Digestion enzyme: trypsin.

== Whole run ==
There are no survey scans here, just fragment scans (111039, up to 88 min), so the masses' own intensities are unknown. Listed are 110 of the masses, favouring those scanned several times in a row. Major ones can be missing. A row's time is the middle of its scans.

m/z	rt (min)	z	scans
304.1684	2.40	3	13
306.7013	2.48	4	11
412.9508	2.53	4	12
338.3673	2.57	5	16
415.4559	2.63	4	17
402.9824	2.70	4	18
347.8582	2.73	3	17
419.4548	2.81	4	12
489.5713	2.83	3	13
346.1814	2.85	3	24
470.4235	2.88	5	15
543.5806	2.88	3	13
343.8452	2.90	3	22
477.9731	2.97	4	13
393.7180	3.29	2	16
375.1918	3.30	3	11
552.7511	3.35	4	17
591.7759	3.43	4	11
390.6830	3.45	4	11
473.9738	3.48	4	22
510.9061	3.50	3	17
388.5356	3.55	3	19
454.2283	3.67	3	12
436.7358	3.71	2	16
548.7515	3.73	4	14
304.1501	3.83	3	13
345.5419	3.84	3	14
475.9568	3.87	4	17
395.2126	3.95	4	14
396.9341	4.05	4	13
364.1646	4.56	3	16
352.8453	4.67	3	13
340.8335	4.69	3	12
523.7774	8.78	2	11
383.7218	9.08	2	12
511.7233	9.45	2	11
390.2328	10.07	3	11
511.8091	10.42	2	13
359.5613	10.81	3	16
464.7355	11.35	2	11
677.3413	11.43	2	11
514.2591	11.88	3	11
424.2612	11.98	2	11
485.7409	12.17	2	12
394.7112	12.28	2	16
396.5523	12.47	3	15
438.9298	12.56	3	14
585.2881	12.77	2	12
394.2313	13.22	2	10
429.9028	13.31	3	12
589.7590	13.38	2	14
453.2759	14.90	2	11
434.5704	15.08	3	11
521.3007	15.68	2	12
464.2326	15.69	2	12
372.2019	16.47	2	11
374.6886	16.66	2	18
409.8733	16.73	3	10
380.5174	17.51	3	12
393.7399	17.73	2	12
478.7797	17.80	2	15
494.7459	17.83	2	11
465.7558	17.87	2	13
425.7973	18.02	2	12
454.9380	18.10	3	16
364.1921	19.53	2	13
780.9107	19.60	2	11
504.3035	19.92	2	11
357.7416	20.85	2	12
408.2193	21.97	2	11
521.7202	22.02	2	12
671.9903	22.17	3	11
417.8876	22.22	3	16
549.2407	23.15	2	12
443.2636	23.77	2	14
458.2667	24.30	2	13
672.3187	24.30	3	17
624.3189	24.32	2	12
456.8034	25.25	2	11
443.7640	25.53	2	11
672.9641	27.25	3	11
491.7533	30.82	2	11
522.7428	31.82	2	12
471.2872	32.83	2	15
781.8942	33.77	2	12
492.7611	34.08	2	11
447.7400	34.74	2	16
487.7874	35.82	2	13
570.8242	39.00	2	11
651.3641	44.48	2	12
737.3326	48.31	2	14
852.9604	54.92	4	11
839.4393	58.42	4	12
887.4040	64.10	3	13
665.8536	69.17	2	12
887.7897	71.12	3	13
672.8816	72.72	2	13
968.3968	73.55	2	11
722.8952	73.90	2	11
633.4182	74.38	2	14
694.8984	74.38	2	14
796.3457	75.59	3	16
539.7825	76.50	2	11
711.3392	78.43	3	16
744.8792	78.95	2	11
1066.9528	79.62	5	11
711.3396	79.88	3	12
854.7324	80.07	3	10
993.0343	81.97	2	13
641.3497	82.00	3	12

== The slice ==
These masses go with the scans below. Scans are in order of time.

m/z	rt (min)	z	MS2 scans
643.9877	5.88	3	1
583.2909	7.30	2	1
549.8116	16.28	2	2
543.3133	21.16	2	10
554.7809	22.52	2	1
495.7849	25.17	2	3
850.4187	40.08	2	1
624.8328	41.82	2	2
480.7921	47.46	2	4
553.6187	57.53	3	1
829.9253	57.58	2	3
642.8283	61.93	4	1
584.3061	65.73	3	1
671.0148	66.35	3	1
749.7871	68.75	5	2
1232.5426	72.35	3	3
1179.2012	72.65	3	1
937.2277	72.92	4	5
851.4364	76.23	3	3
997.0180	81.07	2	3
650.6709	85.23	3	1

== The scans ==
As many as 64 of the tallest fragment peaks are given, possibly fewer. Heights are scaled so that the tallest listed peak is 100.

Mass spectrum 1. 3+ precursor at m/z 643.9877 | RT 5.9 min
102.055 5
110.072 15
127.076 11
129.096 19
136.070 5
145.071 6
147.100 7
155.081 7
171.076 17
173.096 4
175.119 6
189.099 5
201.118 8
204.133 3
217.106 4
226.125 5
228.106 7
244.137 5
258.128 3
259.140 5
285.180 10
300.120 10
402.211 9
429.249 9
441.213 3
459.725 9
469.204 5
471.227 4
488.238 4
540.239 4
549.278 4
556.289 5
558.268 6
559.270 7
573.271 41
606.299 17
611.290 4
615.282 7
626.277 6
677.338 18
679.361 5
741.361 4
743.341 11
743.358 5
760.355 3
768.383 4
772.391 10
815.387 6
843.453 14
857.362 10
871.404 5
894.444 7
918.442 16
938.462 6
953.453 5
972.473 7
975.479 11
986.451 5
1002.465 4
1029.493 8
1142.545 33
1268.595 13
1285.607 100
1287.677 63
Likeliest peptide: no reliable match

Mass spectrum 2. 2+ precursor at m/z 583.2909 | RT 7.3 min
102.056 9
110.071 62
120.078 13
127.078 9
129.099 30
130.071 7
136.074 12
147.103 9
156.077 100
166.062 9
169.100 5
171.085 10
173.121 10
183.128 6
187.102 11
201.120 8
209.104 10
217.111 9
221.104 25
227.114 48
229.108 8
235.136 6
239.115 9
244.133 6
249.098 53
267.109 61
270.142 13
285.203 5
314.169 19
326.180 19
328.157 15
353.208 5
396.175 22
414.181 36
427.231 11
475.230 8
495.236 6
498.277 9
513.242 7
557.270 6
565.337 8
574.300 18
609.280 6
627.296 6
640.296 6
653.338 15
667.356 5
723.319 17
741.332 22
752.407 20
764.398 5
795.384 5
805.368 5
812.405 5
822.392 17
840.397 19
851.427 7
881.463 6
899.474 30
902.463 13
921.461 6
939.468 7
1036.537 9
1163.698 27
Likeliest peptide: EHFVNNVVAH
Conf.: 99%
Ion assignments: 156.077 [y1] | 227.114 [y2] | 326.180 [y3] | 653.338 [y6] | 752.407 [y7] | 899.474 [y8] | 1036.537 [y9] | 267.109 [b2] | 414.181 [b3] | 513.242 [b4] | 627.296 [b5] | 741.332 [b6] | 840.397 [b7] | 939.468 [b8] | 209.104 [y2-H2O] | 249.098 [b2-H2O] | 495.236 [b4-H2O] | 609.280 [b5-H2O] | 723.319 [b6-H2O] | 822.392 [b7-H2O] | 921.461 [b8-H2O] | 102.056 [a1] | 239.115 [a2] | 812.405 [a7] | 427.231 [internal VNNV] | 475.230 [internal FVNN] | 110.071 [H immonium]

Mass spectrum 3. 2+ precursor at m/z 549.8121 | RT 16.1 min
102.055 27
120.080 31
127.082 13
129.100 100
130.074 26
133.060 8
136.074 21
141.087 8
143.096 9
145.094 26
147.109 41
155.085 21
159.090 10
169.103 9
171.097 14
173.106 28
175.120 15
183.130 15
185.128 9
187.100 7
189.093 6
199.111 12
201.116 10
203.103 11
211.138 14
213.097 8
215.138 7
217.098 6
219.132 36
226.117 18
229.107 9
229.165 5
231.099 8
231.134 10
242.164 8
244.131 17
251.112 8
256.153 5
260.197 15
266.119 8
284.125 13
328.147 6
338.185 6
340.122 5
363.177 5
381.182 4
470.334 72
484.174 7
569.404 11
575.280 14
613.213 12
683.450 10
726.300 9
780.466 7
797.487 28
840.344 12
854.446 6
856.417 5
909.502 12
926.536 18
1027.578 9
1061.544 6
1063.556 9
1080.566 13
Likeliest peptide: ATENNVPLIK
Conf.: 99%
Ion assignments: 260.197 [y2] | 470.334 [y4] | 569.404 [y5] | 683.450 [y6] | 797.487 [y7] | 926.536 [y8] | 1027.578 [y9] | 780.466 [y7-NH3] | 909.502 [y8-NH3] | 155.085 [b2-H2O] | 284.125 [b3-H2O] | 102.055 [E immonium]

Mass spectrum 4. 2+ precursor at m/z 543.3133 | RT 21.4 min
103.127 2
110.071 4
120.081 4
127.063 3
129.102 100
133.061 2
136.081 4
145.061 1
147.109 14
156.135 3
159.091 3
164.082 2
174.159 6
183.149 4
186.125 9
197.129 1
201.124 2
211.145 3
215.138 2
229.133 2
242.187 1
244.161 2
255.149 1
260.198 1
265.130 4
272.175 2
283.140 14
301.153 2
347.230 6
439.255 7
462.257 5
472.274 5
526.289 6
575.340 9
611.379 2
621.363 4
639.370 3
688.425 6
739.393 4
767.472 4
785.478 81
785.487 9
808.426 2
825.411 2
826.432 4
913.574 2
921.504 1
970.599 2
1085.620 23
Likeliest peptide: N[+0.9840]GKPILDSIK
Conf.: 99%
Ion assignments: 260.198 [y2] | 347.230 [y3] | 462.257 [y4] | 575.340 [y5] | 688.425 [y6] | 785.478 [y7] | 913.574 [y8] | 970.599 [y9] | 301.153 [b3] | 739.393 [b7] | 826.432 [b8] | 129.102 [y1-H2O] | 242.187 [y2-H2O] | 767.472 [y7-H2O] | 283.140 [b3-H2O] | 808.426 [b8-H2O] | 921.504 [b9-H2O] | 145.061 [a2] | 1085.620 [precursor] | 439.255 [internal PILD] | 526.289 [internal PILDS] | 639.370 [internal PILDSI]

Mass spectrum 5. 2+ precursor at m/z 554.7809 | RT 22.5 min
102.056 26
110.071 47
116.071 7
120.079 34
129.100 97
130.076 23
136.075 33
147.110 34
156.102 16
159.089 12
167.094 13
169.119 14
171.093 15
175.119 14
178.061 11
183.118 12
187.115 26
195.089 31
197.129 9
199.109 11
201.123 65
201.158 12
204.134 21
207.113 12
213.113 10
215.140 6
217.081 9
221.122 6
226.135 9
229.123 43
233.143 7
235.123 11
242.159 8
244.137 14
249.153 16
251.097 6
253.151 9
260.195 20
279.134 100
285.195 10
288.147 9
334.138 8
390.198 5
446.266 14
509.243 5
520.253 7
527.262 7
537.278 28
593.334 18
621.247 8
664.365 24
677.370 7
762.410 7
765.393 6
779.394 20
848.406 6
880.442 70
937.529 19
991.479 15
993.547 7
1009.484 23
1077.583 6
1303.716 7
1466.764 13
Likeliest peptide: VETDAFGEIK
Conf.: 99%
Ion assignments: 147.110 [y1] | 260.195 [y2] | 446.266 [y4] | 593.334 [y5] | 664.365 [y6] | 779.394 [y7] | 390.198 [y7 2+] | 880.442 [y8] | 1009.484 [y9] | 229.123 [b2] | 991.479 [y9-H2O] | 201.123 [a2] | 334.138 [internal DAF] | 102.056 [E immonium] | 120.079 [F immonium]

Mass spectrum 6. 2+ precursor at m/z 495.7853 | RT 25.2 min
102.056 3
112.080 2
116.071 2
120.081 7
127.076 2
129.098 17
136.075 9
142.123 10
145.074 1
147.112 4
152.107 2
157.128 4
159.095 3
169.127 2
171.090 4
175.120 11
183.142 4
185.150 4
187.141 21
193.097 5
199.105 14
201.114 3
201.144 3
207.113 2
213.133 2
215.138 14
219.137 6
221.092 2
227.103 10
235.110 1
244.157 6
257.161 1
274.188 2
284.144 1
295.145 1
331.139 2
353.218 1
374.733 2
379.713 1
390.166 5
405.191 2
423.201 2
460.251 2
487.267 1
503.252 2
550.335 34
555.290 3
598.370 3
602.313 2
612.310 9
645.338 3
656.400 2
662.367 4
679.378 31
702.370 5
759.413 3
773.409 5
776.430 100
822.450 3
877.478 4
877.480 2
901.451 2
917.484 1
Likeliest peptide: ITPEYLVR
Conf.: 99%
Ion assignments: 175.120 [y1] | 274.188 [y2] | 550.335 [y4] | 679.378 [y5] | 776.430 [y6] | 877.478 [y7] | 215.138 [b2] | 257.161 [y2-NH3] | 379.713 [y6-H2O 2+] | 187.141 [a2] | 487.267 [precursor-NH3 2+] | 227.103 [internal PE] | 390.166 [internal PEY] | 503.252 [internal PEYL] | 102.056 [E immonium] | 136.075 [Y immonium]

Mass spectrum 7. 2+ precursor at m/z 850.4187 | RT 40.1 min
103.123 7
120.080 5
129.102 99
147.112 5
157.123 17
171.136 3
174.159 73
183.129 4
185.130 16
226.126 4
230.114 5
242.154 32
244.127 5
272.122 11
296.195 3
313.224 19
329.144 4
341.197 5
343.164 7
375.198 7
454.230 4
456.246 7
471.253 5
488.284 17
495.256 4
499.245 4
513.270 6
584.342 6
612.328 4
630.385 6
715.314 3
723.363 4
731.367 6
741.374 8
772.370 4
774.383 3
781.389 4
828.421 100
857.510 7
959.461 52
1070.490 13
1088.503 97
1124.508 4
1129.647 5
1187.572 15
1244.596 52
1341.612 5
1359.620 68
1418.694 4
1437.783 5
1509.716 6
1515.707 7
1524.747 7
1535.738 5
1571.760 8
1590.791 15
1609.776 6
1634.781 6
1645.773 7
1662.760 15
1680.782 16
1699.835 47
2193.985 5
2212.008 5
Likeliest peptide: LAGVDGVEMPQDIAER
Conf.: 99%
Ion assignments: 375.198 [y3] | 488.284 [y4] | 731.367 [y6] | 828.421 [y7] | 959.461 [y8] | 1088.503 [y9] | 1187.572 [y10] | 1244.596 [y11] | 1359.620 [y12] | 1515.707 [y14] | 185.130 [b2] | 242.154 [b3] | 456.246 [b5] | 513.270 [b6] | 612.328 [b7] | 741.374 [b8] | 471.253 [y4-NH3] | 1070.490 [y9-H2O] | 1341.612 [y12-H2O] | 495.256 [b6-H2O] | 723.363 [b8-H2O] | 584.342 [a7] | 1699.835 [precursor] | 272.122 [internal GVD] | 329.144 [internal GVDG] | 343.164 [internal AGVD] | 454.230 [internal PQDI]

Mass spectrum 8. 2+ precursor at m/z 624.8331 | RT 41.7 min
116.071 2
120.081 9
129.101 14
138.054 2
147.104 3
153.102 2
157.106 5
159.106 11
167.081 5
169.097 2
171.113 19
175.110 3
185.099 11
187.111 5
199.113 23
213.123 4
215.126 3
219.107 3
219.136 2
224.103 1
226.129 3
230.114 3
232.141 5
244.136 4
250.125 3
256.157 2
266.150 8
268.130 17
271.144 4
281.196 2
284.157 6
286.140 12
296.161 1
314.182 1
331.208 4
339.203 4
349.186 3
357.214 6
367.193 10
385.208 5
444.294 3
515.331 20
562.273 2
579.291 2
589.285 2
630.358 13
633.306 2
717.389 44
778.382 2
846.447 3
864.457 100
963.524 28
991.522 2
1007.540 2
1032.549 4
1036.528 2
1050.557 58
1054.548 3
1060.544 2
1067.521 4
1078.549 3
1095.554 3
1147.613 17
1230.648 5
Likeliest peptide: TPSVFSDALVGR
Conf.: 99%
Ion assignments: 232.141 [y2] | 331.208 [y3] | 444.294 [y4] | 515.331 [y5] | 630.358 [y6] | 717.389 [y7] | 864.457 [y8] | 963.524 [y9] | 1050.557 [y10] | 1147.613 [y11] | 286.140 [b3] | 385.208 [b4] | 314.182 [y3-NH3] | 846.447 [y8-H2O] | 1032.549 [y10-H2O] | 268.130 [b3-H2O] | 171.113 [a2] | 357.214 [a4] | 120.081 [F immonium]

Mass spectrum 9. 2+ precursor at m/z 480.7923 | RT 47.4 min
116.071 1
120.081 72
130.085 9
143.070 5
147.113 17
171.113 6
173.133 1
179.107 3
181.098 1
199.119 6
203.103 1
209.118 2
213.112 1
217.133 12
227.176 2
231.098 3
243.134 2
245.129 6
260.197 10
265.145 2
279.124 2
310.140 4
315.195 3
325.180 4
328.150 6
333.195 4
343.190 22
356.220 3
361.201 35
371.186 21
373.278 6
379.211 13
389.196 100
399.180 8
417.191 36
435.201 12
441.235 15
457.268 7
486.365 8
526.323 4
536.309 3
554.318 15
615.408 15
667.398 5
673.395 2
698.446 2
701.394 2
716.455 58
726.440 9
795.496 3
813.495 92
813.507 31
Likeliest peptide: FPTELLLK
Conf.: 99%
Ion assignments: 147.113 [y1] | 260.197 [y2] | 373.278 [y3] | 486.365 [y4] | 615.408 [y5] | 716.455 [y6] | 813.507 [y7] | 245.129 [b2] | 701.394 [b6] | 130.085 [y1-NH3] | 698.446 [y6-H2O] | 795.496 [y7-H2O] | 217.133 [a2] | 673.395 [a6] | 310.140 [internal PTE-H2O] | 328.150 [internal PTE] | 356.220 [internal ELL] | 441.235 [internal PTEL] | 457.268 [internal TELL] | 554.318 [internal PTELL] | 667.398 [internal PTELLL] | 120.081 [F immonium]

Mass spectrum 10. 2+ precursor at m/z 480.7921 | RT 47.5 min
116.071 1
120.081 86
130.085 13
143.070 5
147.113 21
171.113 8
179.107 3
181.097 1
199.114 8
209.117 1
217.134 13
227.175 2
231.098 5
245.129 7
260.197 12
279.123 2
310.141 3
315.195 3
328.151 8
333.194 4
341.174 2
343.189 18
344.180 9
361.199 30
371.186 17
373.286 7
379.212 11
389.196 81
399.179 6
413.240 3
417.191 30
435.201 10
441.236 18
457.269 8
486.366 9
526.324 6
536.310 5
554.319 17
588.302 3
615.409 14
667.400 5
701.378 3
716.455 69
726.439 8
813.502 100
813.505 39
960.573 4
Same precursor as scan 9 and at about the same time. Shared peaks include scan 9's b6, y1, y2, y3, y4, y5, y6 and y7.
Likeliest peptide: FPTELLLK
Conf.: 99%
Ion assignments: 147.113 [y1] | 260.197 [y2] | 373.286 [y3] | 486.366 [y4] | 615.409 [y5] | 716.455 [y6] | 813.505 [y7] | 245.129 [b2] | 588.302 [b5] | 701.378 [b6] | 130.085 [y1-NH3] | 217.134 [a2] | 960.573 [precursor] | 227.175 [internal LL] | 231.098 [internal TE] | 310.141 [internal PTE-H2O] | 328.151 [internal PTE] | 344.180 [internal TEL] | 441.236 [internal PTEL] | 457.269 [internal TELL] | 554.319 [internal PTELL] | 667.400 [internal PTELLL] | 120.081 [F immonium]

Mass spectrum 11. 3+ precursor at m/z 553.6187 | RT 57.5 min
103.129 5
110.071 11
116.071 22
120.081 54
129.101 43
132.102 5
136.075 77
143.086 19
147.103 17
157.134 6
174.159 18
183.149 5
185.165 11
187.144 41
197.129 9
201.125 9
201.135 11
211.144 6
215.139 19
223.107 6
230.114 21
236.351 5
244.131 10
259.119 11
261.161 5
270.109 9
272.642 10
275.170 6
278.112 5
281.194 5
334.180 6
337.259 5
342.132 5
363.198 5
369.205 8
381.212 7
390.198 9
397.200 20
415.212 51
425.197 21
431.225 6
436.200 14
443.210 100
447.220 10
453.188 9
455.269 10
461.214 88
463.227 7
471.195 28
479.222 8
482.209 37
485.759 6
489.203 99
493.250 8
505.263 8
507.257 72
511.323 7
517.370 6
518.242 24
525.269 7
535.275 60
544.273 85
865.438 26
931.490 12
Likeliest peptide: TLLYGGLFSYPGDQK
Conf.: 90%
Ion assignments: 275.170 [y2] | 390.198 [y3] | 447.220 [y4] | 544.273 [y5] | 272.642 [y5 2+] | 215.139 [b2] | 129.101 [y1-H2O] | 197.129 [b2-H2O] | 187.144 [a2] | 270.109 [internal PGD] | 278.112 [internal YGG] | 120.081 [F immonium] | 136.075 [Y immonium]

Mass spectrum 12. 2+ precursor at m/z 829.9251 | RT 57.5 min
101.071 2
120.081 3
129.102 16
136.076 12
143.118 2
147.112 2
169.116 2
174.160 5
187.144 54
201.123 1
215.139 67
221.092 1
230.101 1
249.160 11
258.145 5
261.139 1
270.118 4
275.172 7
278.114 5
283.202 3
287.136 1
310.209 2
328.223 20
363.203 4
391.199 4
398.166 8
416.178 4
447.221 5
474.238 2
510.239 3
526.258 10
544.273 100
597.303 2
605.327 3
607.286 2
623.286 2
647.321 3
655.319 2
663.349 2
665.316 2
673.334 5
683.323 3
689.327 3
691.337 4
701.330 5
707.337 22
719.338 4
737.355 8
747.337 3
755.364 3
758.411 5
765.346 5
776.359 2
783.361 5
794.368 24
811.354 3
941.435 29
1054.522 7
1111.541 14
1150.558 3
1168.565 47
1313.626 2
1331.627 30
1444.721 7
The same neutral mass as scan 11, in a different charge state and at about the same time. Recurring here: that scan's b2, y2, y4 and y5.
Likeliest peptide: TLLYGGLFSYPGDQK
Conf.: 99%
Ion assignments: 147.112 [y1] | 275.172 [y2] | 447.221 [y4] | 544.273 [y5] | 707.337 [y6] | 794.368 [y7] | 941.435 [y8] | 1054.522 [y9] | 1111.541 [y10] | 1168.565 [y11] | 1331.627 [y12] | 1444.721 [y13] | 215.139 [b2] | 328.223 [b3] | 605.327 [b6] | 129.102 [y1-H2O] | 258.145 [y2-NH3] | 526.258 [y5-H2O] | 689.327 [y6-H2O] | 776.359 [y7-H2O] | 1150.558 [y11-H2O] | 1313.626 [y12-H2O] | 310.209 [b3-H2O] | 187.144 [a2] | 221.092 [internal YG] | 278.114 [internal YGG] | 391.199 [internal LYGG] | 398.166 [internal PGDQ] | 101.071 [Q immonium] | 120.081 [F immonium] | 136.076 [Y immonium]

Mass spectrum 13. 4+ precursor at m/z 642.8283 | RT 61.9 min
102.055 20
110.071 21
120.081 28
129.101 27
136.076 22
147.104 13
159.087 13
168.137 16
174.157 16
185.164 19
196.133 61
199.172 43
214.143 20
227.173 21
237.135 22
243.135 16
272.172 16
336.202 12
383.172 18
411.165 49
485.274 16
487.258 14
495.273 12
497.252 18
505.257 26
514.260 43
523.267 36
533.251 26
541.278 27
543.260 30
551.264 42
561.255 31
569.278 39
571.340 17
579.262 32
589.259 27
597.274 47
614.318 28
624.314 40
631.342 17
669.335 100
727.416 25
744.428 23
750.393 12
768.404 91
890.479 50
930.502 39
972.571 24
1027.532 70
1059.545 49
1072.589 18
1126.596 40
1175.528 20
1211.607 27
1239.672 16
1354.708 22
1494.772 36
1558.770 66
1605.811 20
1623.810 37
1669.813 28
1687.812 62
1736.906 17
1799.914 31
Likeliest peptide: HVVFGEVLEGM[+15.9949]DIVHYIENVPR
Conf.: 99%
Ion assignments: 272.172 [y2] | 614.318 [y5] | 727.416 [y6] | 890.479 [y7] | 1027.532 [y8] | 1126.596 [y9] | 1239.672 [y10] | 1354.708 [y11] | 1558.770 [y13] | 1687.812 [y14] | 237.135 [b2] | 336.202 [b3] | 669.335 [b6] | 768.404 [b7] | 505.257 [y8-H2O 2+] | 1494.772 [y13-CH4SO] | 1623.810 [y14-CH4SO] | 1669.813 [y14-H2O] | 1736.906 [y15-CH4SO] | 750.393 [b7-H2O] | 243.135 [internal LE] | 543.260 [internal HYIE] | 102.055 [E immonium] | 110.071 [H immonium] | 120.081 [F immonium] | 136.076 [Y immonium]

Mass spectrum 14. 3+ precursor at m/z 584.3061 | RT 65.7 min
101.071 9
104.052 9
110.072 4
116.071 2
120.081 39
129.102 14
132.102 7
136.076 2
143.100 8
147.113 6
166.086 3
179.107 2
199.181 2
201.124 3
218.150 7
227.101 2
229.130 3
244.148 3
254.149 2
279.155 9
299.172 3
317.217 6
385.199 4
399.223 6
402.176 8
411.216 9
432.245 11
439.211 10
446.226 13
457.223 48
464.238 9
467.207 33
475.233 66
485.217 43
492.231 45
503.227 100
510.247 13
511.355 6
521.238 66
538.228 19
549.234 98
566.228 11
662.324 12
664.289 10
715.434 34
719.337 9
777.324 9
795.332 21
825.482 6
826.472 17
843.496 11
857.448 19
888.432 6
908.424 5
Likeliest peptide: GDKFDTMLQGIIDVAK
Conf.: 99%
Ion assignments: 147.113 [y1] | 218.150 [y2] | 317.217 [y3] | 432.245 [y4] | 715.434 [y7] | 843.496 [y8] | 664.289 [b6] | 795.332 [b7] | 908.424 [b8] | 129.102 [y1-H2O] | 201.124 [y2-NH3] | 825.482 [y8-H2O] | 826.472 [y8-NH3] | 777.324 [b7-H2O] | 299.172 [internal LQG] | 399.223 [internal GIID] | 101.071 [Q immonium] | 104.052 [M immonium] | 120.081 [F immonium]

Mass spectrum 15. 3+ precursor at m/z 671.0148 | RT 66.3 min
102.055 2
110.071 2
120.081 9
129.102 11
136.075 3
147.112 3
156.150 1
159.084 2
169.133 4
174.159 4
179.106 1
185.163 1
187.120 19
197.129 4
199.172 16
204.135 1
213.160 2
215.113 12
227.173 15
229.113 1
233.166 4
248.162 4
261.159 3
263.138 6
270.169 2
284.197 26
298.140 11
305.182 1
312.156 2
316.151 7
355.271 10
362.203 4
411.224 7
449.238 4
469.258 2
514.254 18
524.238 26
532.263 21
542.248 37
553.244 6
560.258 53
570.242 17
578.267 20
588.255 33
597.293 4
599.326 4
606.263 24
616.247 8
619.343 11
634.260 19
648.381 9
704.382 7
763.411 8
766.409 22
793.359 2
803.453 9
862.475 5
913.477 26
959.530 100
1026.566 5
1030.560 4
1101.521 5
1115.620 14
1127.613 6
Likeliest peptide: FISM[+15.9949]PSNVSNIVDLLDTK at M+2
Conf.: 55%
Not ruled out: FISMP[+15.9949]SNVSNIVDLLDTK at M+2 - 10%; none of these - 35%
The site of the modification is ambiguous.
Ion assignments, assuming the first: 147.112 [y1] | 248.162 [y2] | 704.382 [y6] | 803.453 [y7] | 1030.560 [y9] | 261.159 [b2] | 793.359 [b7] | 129.102 [y1-H2O] | 233.166 [a2] | 120.081 [F immonium]

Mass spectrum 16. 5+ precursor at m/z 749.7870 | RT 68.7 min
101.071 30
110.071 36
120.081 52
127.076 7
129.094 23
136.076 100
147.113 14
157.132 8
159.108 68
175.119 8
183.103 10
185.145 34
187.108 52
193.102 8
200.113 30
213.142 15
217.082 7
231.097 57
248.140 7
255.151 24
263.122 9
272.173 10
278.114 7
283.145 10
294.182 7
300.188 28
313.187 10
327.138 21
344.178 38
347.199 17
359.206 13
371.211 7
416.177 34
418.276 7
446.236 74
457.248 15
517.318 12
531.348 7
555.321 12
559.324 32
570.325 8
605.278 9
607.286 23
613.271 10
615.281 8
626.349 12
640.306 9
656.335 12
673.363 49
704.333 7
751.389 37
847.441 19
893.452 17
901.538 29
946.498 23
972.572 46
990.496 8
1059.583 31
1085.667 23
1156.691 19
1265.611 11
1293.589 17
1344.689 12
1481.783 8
Likeliest peptide: SVLAQFLVDAGIRPVSIASYNHLGNNDGYNLSSPR
Conf.: 90%
Ion assignments: 175.119 [y1] | 272.173 [y2] | 359.206 [y3] | 446.236 [y4] | 559.324 [y5] | 673.363 [y6] | 893.452 [y8] | 1293.589 [y12] | 187.108 [b2] | 300.188 [b3] | 656.335 [y6-NH3] | 313.187 [internal LAQ] | 101.071 [Q immonium] | 110.071 [H immonium] | 120.081 [F immonium] | 136.076 [Y immonium]

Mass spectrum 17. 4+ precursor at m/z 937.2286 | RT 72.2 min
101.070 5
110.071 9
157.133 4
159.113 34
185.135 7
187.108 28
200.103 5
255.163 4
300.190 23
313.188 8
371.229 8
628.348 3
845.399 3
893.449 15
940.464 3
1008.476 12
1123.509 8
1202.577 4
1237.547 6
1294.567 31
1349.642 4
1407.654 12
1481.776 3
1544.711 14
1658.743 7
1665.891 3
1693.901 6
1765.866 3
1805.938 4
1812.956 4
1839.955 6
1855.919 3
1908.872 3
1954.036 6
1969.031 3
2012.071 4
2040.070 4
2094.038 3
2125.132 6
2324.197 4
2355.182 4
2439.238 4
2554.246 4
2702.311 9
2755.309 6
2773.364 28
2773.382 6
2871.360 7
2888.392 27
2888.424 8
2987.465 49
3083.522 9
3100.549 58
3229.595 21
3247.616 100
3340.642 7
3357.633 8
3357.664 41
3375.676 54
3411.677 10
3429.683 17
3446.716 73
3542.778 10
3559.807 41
Relative to scan 16, the neutral mass is about 0.99 Da heavier. Recurring here: scan 16's b2, b3 and y8. Moved by the same mass: that scan's y12 to 1294.567.
Likeliest peptide: SVLAQFLVDAGIRPVSIASYNHLGNN[+0.9840]DGYNLSSPR
Conf.: 95%
Ion assignments: 893.449 [y8] | 1008.476 [y9] | 1123.509 [y10] | 1237.547 [y11] | 1294.567 [y12] | 1407.654 [y13] | 1544.711 [y14] | 1658.743 [y15] | 2702.311 [y25] | 2773.364 [y26] | 2888.392 [y27] | 2987.465 [y28] | 3100.549 [y29] | 3247.616 [y30] | 3375.676 [y31] | 3446.716 [y32] | 3559.807 [y33] | 187.108 [b2] | 300.190 [b3] | 371.229 [b4] | 2871.360 [y27-NH3] | 3083.522 [y29-NH3] | 3229.595 [y30-H2O] | 3357.664 [y31-H2O] | 3429.683 [y32-NH3] | 3542.778 [y33-NH3] | 628.348 [b6-H2O] | 159.113 [a2] | 200.103 [internal AQ] | 313.188 [internal LAQ] | 101.070 [Q immonium] | 110.071 [H immonium]

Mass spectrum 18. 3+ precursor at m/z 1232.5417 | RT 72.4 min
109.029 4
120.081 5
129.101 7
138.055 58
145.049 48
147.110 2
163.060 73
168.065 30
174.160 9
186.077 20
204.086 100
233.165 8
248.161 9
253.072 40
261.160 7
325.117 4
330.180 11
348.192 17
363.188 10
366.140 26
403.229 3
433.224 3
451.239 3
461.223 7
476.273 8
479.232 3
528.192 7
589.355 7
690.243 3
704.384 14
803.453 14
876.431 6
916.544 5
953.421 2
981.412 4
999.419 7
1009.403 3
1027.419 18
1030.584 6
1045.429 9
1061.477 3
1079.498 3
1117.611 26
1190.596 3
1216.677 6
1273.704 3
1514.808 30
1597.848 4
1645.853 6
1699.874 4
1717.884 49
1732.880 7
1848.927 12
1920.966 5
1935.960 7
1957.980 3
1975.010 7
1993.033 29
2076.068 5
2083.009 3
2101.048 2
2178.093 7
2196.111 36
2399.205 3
Likeliest peptide: FISMPSN[+1702.5813]VSNIVDLLDTK
Conf.: 90%
Ion assignments: 147.110 [y1] | 248.161 [y2] | 363.188 [y3] | 476.273 [y4] | 589.355 [y5] | 704.384 [y6] | 803.453 [y7] | 916.544 [y8] | 1030.584 [y9] | 1117.611 [y10] | 1216.677 [y11] | 1514.808 [y14] | 1645.853 [y15] | 1732.880 [y16] | 261.160 [b2] | 348.192 [b3] | 479.232 [b4] | 876.431 [b8] | 1190.596 [b11] | 129.101 [y1-H2O] | 330.180 [b3-H2O] | 461.223 [b4-H2O] | 233.165 [a2] | 451.239 [a4] | 138.055 [HexNAc fragment oxonium] | 168.065 [HexNAc-2H2O oxonium] | 186.077 [HexNAc-H2O oxonium] | 204.086 [HexNAc oxonium] | 366.140 [HexHexNAc oxonium] | 528.192 [Hex2HexNAc oxonium] | 1993.033 [Y0] | 2196.111 [Y1] | 2399.205 [Y2] | 120.081 [F immonium]

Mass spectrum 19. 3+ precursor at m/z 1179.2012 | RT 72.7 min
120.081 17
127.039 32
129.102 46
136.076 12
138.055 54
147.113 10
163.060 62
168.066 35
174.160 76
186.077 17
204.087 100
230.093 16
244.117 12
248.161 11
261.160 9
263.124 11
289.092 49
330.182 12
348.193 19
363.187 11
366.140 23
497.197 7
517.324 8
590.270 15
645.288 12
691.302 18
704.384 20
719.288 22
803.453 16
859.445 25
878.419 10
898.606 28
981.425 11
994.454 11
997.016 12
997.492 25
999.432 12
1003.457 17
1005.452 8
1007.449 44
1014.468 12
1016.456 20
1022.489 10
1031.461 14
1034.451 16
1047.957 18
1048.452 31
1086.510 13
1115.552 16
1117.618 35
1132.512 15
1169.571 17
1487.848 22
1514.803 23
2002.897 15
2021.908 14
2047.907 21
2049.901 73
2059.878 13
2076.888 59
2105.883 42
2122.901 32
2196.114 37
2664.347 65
Likeliest peptide: FISMPSNVSNIVDLLDTK, glycosylated (about 1541 Da of glycan, composition uncertain), taking the precursor as the M+2 isotope peak
Conf.: 90%
Ion assignments: 147.113 [y1] | 248.161 [y2] | 363.187 [y3] | 704.384 [y6] | 803.453 [y7] | 1117.618 [y10] | 1514.803 [y14] | 261.160 [b2] | 348.193 [b3] | 129.102 [y1-H2O] | 330.182 [b3-H2O] | 138.055 [HexNAc fragment oxonium] | 168.066 [HexNAc-2H2O oxonium] | 186.077 [HexNAc-H2O oxonium] | 204.087 [HexNAc oxonium] | 366.140 [HexHexNAc oxonium] | 997.016 [Y0 2+] | 2196.114 [Y1] | 120.081 [F immonium]

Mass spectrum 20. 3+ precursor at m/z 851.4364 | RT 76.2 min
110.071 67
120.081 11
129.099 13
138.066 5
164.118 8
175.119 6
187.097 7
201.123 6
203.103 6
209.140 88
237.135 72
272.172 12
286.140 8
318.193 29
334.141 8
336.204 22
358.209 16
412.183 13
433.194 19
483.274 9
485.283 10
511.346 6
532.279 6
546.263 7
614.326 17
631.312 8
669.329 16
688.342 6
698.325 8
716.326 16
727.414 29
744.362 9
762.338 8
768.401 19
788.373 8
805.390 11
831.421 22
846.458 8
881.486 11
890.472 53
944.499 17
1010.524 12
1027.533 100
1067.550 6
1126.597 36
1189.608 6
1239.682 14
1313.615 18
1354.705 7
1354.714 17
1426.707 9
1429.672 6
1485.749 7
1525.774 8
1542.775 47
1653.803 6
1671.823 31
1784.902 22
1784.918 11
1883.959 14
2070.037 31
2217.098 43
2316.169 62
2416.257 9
Against scan 13, this peptide measures about 16.00 Da lighter. Recurring here: that scan's y2, y5, y6, y7, y8, y9, y10 and y11. Moved by the same mass: that scan's y13 to 1542.775, y14 to 1671.823.
Likeliest peptide: HVVFGEVLEGMDIVHYIENVPR
Conf.: 99%
Ion assignments: 175.119 [y1] | 272.172 [y2] | 485.283 [y4] | 614.326 [y5] | 727.414 [y6] | 890.472 [y7] | 1027.533 [y8] | 1126.597 [y9] | 1239.682 [y10] | 1354.714 [y11] | 1485.749 [y12] | 1542.775 [y13] | 1671.823 [y14] | 1784.902 [y15] | 1883.959 [y16] | 2070.037 [y18] | 2217.098 [y19] | 2316.169 [y20] | 237.135 [b2] | 336.204 [b3] | 483.274 [b4] | 669.329 [b6] | 768.401 [b7] | 881.486 [b8] | 1010.524 [b9] | 1067.550 [b10] | 1313.615 [b12] | 1426.707 [b13] | 1525.774 [b14] | 1189.608 [b21 2+] | 1653.803 [y14-H2O] | 318.193 [b3-H2O] | 209.140 [a2] | 286.140 [internal GEV] | 334.141 [internal FGE] | 110.071 [H immonium] | 120.081 [F immonium]

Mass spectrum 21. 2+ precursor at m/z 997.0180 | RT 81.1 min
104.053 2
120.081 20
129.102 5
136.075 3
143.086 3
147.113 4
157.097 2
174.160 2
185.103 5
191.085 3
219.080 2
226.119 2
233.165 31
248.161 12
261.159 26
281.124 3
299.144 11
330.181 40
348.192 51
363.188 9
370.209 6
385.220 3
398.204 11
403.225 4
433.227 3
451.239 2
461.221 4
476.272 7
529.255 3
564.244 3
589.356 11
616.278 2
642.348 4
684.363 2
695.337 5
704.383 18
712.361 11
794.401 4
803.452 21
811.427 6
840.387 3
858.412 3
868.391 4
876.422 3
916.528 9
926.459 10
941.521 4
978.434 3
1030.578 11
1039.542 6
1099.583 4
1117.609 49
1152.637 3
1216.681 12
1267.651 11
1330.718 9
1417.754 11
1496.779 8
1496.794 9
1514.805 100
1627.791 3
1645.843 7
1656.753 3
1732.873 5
Likeliest peptide: FISMPSNVSNIVDLLDTK
Conf.: 99%
Ion assignments: 147.113 [y1] | 248.161 [y2] | 363.188 [y3] | 476.272 [y4] | 589.356 [y5] | 704.383 [y6] | 803.452 [y7] | 916.528 [y8] | 1030.578 [y9] | 1117.609 [y10] | 1216.681 [y11] | 1330.718 [y12] | 1417.754 [y13] | 1514.805 [y14] | 1645.843 [y15] | 1732.873 [y16] | 261.159 [b2] | 348.192 [b3] | 876.422 [b8] | 129.102 [y1-H2O] | 1496.794 [y14-H2O] | 330.181 [b3-H2O] | 461.221 [b4-H2O] | 858.412 [b8-H2O] | 233.165 [a2] | 191.085 [internal SM-CO] | 219.080 [internal SM] | 398.204 [internal PSNV] | 104.053 [M immonium] | 120.081 [F immonium]

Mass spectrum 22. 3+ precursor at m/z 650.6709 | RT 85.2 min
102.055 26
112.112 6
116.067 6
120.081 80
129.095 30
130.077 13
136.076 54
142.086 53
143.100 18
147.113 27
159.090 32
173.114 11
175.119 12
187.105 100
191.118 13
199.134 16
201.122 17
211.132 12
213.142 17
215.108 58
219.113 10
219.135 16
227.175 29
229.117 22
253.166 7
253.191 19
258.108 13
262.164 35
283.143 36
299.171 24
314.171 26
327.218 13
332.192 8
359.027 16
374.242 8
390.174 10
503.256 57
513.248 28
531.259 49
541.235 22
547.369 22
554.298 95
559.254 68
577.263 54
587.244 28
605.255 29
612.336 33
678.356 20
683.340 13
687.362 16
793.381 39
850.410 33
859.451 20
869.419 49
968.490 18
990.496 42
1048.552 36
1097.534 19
Likeliest peptide: DVVINAIQEVWEPFYK
Conf.: 99%
Ion assignments: 147.113 [y1] | 554.298 [y4] | 683.340 [y5] | 869.419 [y6] | 968.490 [y7] | 1097.534 [y8] | 314.171 [b3] | 612.336 [b6] | 859.451 [y14-H2O 2+] | 187.105 [a2] | 299.171 [internal INA] | 102.055 [E immonium] | 120.081 [F immonium] | 136.076 [Y immonium] | 159.090 [W immonium]

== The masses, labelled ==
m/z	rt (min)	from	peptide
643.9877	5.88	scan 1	unassigned
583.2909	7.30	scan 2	EHFVNNVVAH
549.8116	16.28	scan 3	ATENNVPLIK
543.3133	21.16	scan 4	N[+0.9840]GKPILDSIK
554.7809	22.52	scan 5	VETDAFGEIK
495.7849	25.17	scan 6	ITPEYLVR
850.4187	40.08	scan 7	LAGVDGVEMPQDIAER
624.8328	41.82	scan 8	TPSVFSDALVGR
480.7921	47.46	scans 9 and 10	FPTELLLK
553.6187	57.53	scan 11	TLLYGGLFSYPGDQK
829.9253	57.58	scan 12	TLLYGGLFSYPGDQK
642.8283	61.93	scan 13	HVVFGEVLEGM[+15.9949]DIVHYIENVPR
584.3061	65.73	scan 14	GDKFDTMLQGIIDVAK
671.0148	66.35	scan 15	FISM[+15.9949]PSNVSNIVDLLDTK at M+2 (uncertain)
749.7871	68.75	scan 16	SVLAQFLVDAGIRPVSIASYNHLGNNDGYNLSSPR
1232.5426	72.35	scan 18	FISMPSN[+1702.5813]VSNIVDLLDTK
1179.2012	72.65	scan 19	FISMPSNVSNIVDLLDTK with an N-glycan of about 1541 Da, composition not settled, taking the precursor as the M+2 isotope peak
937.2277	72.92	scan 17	SVLAQFLVDAGIRPVSIASYNHLGNN[+0.9840]DGYNLSSPR
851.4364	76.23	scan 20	HVVFGEVLEGMDIVHYIENVPR
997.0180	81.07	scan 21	FISMPSNVSNIVDLLDTK
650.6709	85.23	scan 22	DVVINAIQEVWEPFYK